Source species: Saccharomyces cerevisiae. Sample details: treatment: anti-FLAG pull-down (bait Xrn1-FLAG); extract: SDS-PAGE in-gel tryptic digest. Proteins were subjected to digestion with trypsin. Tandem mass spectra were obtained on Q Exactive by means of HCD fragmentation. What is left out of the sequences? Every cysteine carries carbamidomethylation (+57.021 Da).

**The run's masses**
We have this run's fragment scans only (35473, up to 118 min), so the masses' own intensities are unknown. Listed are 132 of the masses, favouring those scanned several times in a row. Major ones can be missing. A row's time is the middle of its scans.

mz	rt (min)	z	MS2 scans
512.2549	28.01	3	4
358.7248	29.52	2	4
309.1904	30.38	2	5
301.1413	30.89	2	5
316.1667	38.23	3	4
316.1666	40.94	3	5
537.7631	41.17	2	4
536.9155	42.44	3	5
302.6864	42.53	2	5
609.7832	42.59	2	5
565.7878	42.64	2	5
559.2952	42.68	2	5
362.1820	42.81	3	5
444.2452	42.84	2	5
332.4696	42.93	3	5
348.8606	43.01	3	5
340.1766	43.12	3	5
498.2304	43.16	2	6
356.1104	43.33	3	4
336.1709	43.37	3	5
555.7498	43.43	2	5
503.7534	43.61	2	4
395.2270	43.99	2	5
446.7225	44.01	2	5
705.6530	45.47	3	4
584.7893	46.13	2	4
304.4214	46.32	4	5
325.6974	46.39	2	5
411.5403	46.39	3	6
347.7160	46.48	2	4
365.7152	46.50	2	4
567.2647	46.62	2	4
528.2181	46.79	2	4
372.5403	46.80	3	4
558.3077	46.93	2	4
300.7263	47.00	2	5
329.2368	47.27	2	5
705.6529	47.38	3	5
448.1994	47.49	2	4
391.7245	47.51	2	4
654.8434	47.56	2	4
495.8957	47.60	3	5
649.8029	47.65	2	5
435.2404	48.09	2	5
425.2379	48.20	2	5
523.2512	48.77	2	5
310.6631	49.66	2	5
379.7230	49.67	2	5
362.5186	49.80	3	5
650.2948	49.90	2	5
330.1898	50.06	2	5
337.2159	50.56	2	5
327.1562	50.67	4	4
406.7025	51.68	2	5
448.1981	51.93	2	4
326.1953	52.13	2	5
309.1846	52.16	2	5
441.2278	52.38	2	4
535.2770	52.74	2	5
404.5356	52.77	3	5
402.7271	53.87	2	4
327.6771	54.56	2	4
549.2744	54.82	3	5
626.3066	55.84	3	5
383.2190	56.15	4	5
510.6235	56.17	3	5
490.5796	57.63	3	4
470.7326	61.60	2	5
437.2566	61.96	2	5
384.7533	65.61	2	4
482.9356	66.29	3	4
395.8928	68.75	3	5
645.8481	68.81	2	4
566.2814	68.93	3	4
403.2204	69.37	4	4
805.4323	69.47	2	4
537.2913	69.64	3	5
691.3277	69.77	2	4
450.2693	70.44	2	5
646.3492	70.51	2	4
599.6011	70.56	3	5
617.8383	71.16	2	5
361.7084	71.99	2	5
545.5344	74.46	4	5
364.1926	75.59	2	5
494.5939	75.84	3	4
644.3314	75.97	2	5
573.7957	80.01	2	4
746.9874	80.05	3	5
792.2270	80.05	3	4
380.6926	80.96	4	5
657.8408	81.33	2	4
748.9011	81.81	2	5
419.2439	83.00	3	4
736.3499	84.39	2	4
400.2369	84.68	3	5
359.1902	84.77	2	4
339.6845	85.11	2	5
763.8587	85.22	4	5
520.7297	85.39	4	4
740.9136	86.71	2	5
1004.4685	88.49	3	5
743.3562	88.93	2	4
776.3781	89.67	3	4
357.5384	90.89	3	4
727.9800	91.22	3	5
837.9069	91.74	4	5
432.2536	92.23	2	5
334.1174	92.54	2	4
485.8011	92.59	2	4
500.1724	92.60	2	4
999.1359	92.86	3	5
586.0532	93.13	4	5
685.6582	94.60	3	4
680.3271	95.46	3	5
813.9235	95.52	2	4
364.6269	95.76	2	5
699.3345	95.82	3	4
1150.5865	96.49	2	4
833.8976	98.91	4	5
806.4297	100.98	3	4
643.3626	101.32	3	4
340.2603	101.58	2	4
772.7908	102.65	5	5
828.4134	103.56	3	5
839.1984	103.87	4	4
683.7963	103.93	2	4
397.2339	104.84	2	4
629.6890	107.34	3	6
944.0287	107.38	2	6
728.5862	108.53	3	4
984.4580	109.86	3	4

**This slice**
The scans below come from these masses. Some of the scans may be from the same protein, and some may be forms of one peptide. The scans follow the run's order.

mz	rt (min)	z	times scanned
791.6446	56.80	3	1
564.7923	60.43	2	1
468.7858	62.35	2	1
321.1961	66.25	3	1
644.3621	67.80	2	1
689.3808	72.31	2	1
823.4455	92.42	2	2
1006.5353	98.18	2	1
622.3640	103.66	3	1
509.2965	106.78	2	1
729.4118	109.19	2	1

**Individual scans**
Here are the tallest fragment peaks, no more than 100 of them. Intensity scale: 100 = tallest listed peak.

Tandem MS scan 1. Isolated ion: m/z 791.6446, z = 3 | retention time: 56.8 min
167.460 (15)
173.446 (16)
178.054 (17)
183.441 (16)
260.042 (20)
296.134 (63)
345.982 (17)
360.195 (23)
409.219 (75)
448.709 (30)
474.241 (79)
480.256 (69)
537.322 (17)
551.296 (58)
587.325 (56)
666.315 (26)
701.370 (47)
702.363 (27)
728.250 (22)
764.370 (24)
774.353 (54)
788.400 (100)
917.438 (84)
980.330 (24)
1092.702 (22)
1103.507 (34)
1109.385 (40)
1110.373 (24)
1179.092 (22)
Plausible peptides:
1. VRECCCDECGEESNLNANR isolated at M+1 (99%)
From: Putative ATP-dependent RNA helicase ECM32 (ECM32, P32644)
Peak assignments:
ion	m/z
y3	360.195
y4	474.241
y5	587.325
y6	701.370
b11^2	728.250
y7	788.400
y8	917.438
b7	980.330
y10	1103.507
b8	1109.385

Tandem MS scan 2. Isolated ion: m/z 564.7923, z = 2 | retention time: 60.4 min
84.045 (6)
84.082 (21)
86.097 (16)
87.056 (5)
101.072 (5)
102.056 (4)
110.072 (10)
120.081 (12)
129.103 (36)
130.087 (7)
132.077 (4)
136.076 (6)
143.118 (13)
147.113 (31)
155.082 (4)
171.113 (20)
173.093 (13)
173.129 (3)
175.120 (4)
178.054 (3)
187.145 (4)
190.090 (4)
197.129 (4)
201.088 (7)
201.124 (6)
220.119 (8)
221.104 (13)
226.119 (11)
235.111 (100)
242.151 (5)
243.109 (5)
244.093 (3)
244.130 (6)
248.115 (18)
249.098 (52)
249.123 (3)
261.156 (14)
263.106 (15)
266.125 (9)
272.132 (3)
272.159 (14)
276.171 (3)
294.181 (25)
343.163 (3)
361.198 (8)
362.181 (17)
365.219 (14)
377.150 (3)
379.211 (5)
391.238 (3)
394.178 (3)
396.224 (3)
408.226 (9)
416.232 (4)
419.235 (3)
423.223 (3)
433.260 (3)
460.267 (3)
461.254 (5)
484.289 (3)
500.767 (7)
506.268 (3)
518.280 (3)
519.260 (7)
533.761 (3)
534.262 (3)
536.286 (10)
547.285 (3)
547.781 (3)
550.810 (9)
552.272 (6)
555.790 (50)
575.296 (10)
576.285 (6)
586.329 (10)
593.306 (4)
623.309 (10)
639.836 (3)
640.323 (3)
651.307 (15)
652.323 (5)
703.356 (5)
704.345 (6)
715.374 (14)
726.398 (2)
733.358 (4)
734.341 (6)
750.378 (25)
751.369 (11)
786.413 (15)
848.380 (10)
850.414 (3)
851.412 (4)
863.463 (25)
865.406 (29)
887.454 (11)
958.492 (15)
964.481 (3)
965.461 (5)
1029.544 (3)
Plausible peptides:
1. QHIVDQFNK (99%)
From: ATP-dependent RNA helicase DBP9 (DBP9, Q06218)
Peak assignments:
ion	m/z
imm Q-NH3	84.045
imm K-NH3	84.082
imm L/I	86.097
imm N	87.056
a1	101.072
imm H	110.072
imm F	120.081
y1-H2O	129.103
y1-NH3	130.087
y1	147.113
DQ internal	244.093
y2-NH3	244.130
b2-H2O	248.115
b2-NH3	249.098
y2	261.156
b2	266.125
VDQ internal	343.163
b3-H2O	361.198
b3-NH3	362.181
b3	379.211
y3	408.226
b4-H2O	460.267
b4-NH3	461.254
y8^2	500.767
y4-NH3	519.260
y4	536.286
p-H2O^2	555.790
b5-H2O	575.296
b5-NH3	576.285
b5	593.306
y5	651.307
b6-H2O	703.356
b6-NH3	704.345
y6-NH3	733.358
y6	750.378
b7-H2O	850.414
b7-NH3	851.412
y7	863.463

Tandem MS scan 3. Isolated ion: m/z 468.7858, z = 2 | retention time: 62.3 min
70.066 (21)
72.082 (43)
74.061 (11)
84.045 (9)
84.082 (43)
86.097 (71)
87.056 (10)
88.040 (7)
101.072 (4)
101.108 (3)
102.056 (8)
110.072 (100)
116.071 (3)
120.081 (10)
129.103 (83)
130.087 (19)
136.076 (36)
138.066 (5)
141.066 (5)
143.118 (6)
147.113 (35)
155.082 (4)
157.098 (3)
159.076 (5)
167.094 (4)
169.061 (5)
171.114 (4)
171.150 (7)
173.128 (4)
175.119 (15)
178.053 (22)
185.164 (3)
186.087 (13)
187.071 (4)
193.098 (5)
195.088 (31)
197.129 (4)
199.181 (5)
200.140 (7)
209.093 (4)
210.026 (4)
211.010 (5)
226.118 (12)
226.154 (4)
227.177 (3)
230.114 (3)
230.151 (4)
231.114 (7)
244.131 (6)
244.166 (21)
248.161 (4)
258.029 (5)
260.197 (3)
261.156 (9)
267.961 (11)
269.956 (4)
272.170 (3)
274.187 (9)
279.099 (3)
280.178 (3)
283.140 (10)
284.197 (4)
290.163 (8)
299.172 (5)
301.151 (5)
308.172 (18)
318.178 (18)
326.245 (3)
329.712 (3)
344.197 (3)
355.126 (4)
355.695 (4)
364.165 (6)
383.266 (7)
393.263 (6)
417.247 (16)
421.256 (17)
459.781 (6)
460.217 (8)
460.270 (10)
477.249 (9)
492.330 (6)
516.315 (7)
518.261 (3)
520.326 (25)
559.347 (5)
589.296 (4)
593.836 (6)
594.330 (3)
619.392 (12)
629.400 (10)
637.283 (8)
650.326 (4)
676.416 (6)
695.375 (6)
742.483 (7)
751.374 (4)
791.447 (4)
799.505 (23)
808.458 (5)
Plausible peptides:
1. HGLIVVGNK (99%)
From: Putative ATP-dependent RNA helicase ECM32 (ECM32, P32644)
Peak assignments:
ion	m/z
imm V	72.082
imm K-NH3	84.082
imm L/I	86.097
imm N	87.056
imm K	101.108
imm H	110.072
y1-H2O	129.103
y1-NH3	130.087
GL-CO internal	143.118
y1	147.113
VG internal	157.098
a2	167.094
GL internal	171.114
b2	195.088
LI-CO internal	199.181
LI internal	227.177
y2-NH3	244.131
y2	261.156
a3	280.178
GLI internal	284.197
b3-H2O	290.163
y3-NH3	301.151
b3	308.172
y3	318.178
LIV internal	326.245
GLIV internal	383.266
a4	393.263
y4	417.247
b4	421.256
p-H2O^2	459.781
p-NH3^2	460.270
a5	492.330
y5	516.315
b5	520.326
b6	619.392
y6	629.400
b7	676.416
y7	742.483
y8	799.505

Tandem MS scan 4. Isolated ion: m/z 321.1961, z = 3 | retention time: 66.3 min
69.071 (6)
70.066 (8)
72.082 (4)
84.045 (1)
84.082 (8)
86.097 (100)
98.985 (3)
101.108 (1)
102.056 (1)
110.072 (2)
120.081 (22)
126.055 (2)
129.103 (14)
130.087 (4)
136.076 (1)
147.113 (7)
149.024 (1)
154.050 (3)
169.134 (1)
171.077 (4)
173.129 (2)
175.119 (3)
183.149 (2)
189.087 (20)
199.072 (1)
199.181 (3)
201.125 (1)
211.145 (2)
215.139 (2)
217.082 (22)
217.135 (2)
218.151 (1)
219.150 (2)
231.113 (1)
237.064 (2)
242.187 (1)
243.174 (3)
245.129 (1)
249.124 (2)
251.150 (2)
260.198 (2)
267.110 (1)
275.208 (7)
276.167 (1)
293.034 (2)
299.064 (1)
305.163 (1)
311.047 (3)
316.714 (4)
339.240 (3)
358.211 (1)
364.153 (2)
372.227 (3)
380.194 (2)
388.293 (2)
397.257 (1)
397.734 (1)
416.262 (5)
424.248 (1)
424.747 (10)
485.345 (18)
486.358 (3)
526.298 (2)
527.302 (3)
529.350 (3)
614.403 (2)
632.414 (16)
Plausible peptides:
1. ISEFPIKK (99%)
From: Putative ATP-dependent RNA helicase ECM32 (ECM32, P32644)
Peak assignments:
ion	m/z
imm P	70.066
imm E-H2O	84.045
imm K-NH3	84.082
imm L/I	86.097
imm K	101.108
imm E	102.056
imm F	120.081
y1-H2O	129.103
y1-NH3	130.087
y1	147.113
a2	173.129
PI-CO internal	183.149
SE-CO internal	189.087
SE-H2O internal	199.072
b2	201.125
PI internal	211.145
SE internal	217.082
FP-CO internal	217.135
IK internal	242.187
y4^2	243.174
FP internal	245.129
y2	275.208
y5^2	316.714
PIK internal	339.240
FPI internal	358.211
SEF internal	364.153
y6-H2O^2	372.227
y3	388.293
y7^2	424.747
y4	485.345
y5	632.414

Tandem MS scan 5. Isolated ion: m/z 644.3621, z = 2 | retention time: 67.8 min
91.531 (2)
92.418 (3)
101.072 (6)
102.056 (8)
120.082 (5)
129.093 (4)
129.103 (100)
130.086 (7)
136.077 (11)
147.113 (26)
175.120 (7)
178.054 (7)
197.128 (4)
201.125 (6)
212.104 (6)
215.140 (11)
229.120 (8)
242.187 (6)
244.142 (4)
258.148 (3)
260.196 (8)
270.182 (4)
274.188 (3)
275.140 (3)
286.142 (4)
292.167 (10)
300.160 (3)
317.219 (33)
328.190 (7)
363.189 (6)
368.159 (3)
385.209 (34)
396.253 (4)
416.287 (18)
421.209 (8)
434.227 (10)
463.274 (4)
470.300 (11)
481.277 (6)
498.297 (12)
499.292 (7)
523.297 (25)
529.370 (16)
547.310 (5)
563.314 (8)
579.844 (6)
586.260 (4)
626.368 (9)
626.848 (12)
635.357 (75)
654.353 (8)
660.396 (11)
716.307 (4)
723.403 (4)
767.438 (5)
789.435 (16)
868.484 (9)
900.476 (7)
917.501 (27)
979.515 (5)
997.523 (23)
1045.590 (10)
Plausible peptides:
1. ELKQELLASEK (99%)
From: ATP-dependent RNA helicase DBP9 (DBP9, Q06218)
Peak assignments:
ion	m/z
imm Q	101.072
a1	102.056
y1-H2O	129.103
y1-NH3	130.086
y1	147.113
a2	215.140
y2-H2O	258.148
y3	363.189
y4	434.227
b8^2	463.274
b4-H2O	481.277
b4	499.292
y9^2	523.297
y5	547.310
y10^2	579.844
p-H2O^2	635.357
y6	660.396
b6-H2O	723.403
y7	789.435
y8-NH3	900.476
y8	917.501
y9	1045.590
Likely also present: YKETLYSGISK, charge 2, m/z 644.84; its peaks: b2 292.167, b3 421.209, y6 654.353, y7 767.438, y8 868.484, y9 997.523

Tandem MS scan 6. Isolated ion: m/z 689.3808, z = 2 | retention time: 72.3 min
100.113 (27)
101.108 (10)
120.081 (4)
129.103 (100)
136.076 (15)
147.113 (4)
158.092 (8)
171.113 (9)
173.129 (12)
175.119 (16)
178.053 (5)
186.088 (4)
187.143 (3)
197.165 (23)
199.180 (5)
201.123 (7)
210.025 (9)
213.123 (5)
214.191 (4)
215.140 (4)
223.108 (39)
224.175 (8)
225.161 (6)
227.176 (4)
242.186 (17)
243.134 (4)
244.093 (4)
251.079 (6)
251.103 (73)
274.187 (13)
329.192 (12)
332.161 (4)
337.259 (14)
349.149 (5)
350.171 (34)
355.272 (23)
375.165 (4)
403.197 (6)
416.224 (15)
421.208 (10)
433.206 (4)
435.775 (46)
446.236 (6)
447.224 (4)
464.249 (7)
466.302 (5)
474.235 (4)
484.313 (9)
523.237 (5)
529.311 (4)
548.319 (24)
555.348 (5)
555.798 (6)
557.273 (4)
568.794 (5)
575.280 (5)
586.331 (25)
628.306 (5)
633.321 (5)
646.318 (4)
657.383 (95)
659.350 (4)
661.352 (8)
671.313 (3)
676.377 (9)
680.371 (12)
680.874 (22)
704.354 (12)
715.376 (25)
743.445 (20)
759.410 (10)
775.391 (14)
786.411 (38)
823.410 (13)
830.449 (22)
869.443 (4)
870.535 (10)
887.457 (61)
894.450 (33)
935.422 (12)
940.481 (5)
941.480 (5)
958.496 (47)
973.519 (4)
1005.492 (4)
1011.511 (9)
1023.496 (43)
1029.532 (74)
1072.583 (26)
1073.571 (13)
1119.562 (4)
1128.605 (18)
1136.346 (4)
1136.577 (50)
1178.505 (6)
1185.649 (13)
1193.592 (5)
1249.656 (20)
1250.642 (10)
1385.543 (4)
Plausible peptides:
1. KILSNEQIYNR (90%)
From: MICOS complex subunit MIC60 (MIC60, P36112)
Peak assignments:
ion	m/z
a1	101.108
imm Y	136.076
y1-NH3	158.092
y1	175.119
a2	214.191
b2-H2O	224.175
b2-NH3	225.161
b2	242.186
b3-H2O	337.259
b3	355.272
y6-NH3^2	403.197
y9^2	568.794
p-H2O^2	680.371
p-NH3^2	680.874
y8-H2O	1005.492
y8	1023.496
b9-NH3	1072.583
y9-NH3	1119.562
y9	1136.577
b10-H2O	1185.649
y10	1249.656

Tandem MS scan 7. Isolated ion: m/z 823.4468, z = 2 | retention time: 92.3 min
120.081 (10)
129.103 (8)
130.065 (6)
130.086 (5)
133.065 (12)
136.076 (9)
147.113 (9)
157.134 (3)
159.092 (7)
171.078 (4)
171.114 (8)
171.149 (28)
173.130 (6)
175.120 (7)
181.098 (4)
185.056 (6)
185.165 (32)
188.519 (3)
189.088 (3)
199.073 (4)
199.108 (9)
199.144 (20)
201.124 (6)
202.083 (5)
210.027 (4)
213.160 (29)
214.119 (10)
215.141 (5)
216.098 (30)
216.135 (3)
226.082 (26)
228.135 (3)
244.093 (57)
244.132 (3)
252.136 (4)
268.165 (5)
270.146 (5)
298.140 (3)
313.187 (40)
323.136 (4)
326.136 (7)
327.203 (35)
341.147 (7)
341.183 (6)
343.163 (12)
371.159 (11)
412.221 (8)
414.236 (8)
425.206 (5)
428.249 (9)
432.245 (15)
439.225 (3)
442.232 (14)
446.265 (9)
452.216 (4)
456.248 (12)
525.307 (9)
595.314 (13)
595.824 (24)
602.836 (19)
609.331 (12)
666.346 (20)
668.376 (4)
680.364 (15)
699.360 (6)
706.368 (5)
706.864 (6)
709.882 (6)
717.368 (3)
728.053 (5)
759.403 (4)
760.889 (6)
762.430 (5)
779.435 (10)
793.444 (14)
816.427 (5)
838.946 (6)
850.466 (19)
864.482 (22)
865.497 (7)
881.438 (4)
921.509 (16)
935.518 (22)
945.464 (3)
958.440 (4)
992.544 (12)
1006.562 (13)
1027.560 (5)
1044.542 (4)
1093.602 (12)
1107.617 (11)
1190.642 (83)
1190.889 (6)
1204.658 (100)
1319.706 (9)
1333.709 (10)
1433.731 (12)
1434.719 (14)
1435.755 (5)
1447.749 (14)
Plausible peptides: unassigned

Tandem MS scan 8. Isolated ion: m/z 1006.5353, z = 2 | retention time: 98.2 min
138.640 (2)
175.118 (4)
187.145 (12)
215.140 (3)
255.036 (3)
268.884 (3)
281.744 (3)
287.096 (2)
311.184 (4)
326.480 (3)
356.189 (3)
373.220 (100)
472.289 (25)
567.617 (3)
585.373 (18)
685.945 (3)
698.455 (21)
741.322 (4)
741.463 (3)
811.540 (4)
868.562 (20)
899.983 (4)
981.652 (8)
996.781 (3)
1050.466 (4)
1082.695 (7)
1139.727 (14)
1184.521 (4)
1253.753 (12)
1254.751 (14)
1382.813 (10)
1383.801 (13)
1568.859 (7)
Plausible peptides:
1. TIDNGEENGTLGIILVPTR (99%)
From: ATP-dependent RNA helicase DBP9 (DBP9, Q06218)
Peak assignments:
ion	m/z
y1	175.118
a2	187.145
b2	215.140
DNG internal	287.096
y3-NH3	356.189
y3	373.220
y4	472.289
y5	585.373
y6	698.455
y7	811.540
y8	868.562
y9	981.652
y10	1082.695
y11	1139.727
b12-NH3	1184.521
y12	1253.753
y12+i	1254.751
y13	1382.813
y15	1568.859

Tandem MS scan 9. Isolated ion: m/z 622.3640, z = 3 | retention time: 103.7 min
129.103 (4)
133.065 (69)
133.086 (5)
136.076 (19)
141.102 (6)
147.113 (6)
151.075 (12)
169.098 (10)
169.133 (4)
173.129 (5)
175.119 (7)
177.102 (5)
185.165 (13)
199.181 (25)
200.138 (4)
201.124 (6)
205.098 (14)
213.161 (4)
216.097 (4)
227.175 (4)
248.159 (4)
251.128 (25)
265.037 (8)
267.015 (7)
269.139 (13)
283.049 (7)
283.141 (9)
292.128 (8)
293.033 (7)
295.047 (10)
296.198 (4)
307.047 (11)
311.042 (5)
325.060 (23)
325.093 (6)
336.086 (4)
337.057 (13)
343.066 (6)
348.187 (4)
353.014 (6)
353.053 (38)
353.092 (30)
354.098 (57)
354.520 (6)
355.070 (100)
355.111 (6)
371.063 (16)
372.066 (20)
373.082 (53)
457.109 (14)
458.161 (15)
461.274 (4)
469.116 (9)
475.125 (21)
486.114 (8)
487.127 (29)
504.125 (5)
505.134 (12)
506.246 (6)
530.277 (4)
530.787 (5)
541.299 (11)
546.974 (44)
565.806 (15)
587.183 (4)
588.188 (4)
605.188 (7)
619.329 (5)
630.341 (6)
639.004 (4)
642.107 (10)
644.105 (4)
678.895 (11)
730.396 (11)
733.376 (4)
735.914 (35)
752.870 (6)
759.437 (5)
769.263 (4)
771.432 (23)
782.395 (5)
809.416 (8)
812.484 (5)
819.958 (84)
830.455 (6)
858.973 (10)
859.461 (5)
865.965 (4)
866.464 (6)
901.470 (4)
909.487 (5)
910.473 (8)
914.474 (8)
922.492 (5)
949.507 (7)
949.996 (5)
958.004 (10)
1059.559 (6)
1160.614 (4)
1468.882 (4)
Plausible peptides:
1. LLPANLLALGRPAFNER (99%)
From: Putative ATP-dependent RNA helicase ECM32 (ECM32, P32644)
Peak assignments:
ion	m/z
y1	175.119
a2	199.181
b2	227.175
y4^2	283.141
y15^3	546.974
y10^2	565.806
y12^2	678.895
y13^2	735.914
y14^2	771.432
y15^2	819.958

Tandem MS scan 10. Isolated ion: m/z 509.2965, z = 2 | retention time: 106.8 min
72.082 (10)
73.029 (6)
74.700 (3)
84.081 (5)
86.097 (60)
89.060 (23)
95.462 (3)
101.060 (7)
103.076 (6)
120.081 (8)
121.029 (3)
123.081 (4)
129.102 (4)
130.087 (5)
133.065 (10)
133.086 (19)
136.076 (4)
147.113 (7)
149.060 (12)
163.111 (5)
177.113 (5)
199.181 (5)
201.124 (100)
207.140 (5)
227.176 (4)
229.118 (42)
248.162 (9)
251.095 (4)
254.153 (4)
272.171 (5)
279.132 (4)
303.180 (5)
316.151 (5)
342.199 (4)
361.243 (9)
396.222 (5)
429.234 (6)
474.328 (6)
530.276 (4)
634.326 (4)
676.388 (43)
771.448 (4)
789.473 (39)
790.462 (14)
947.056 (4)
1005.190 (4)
Plausible peptides:
1. DLLSDILTK (98%)
From: Putative ATP-dependent RNA helicase ECM32 (ECM32, P32644) (or a close relative)
Peak assignments:
ion	m/z
imm K-NH3	84.081
imm L/I	86.097
y1-H2O	129.102
y1-NH3	130.087
y1	147.113
LL-CO internal	199.181
a2	201.124
LL internal	227.176
b2	229.118
y2	248.162
LSD internal	316.151
b3	342.199
y3	361.243
b4	429.234
y4	474.328
y6	676.388
y7	789.473

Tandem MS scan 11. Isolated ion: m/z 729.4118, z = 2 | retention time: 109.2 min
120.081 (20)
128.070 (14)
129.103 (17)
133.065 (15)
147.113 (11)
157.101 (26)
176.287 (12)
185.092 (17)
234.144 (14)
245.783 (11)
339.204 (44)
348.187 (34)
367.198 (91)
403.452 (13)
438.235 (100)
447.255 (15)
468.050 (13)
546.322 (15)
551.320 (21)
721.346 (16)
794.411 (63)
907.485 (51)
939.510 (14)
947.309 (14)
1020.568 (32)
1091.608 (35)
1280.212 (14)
Plausible peptides:
1. (pyro)-QAAIALLTM(ox)VVNSK (90%)
From: Nuclear cap-binding protein complex subunit 1 (STO1, P34160)
Peak assignments:
ion	m/z
y1-H2O	129.103
y1	147.113
y2	234.144
a4	339.204
y3	348.187
b4	367.198
b5	438.235
y4	447.255
y5	546.322
b6	551.320
y7	794.411
y8	907.485
y9	1020.568
y10	1091.608

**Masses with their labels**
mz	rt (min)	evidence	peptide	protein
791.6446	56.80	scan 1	VRECCCDECGEESNLNANR isolated at M+1	ECM32
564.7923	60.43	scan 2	QHIVDQFNK	DBP9
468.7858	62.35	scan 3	HGLIVVGNK	ECM32
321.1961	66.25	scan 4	ISEFPIKK	ECM32
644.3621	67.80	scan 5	ELKQELLASEK	DBP9
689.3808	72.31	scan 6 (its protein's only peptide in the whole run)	KILSNEQIYNR	MIC60 (rests on one peptide)
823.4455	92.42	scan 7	not assigned	-
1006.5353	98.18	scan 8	TIDNGEENGTLGIILVPTR	DBP9
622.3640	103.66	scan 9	LLPANLLALGRPAFNER	ECM32
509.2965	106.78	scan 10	DLLSDILTK	ECM32 (or a close relative)
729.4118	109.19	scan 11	(pyro)-QAAIALLTM(ox)VVNSK	STO1

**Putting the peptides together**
- Scans 1, 3, 4, 9 and 10: 5 peptides of Putative ATP-dependent RNA helicase ECM32 (ECM32, P32644). These scans cover residues 100-118, 532-548, 890-897, 984-992 and 1083-1091 of its 1121 residues. 1 of the peptides could also come from a close relative.
- Scans 2, 5 and 8: 3 peptides of ATP-dependent RNA helicase DBP9 (DBP9, Q06218). These scans cover residues 86-104, 313-321 and 501-511 of its 594 residues.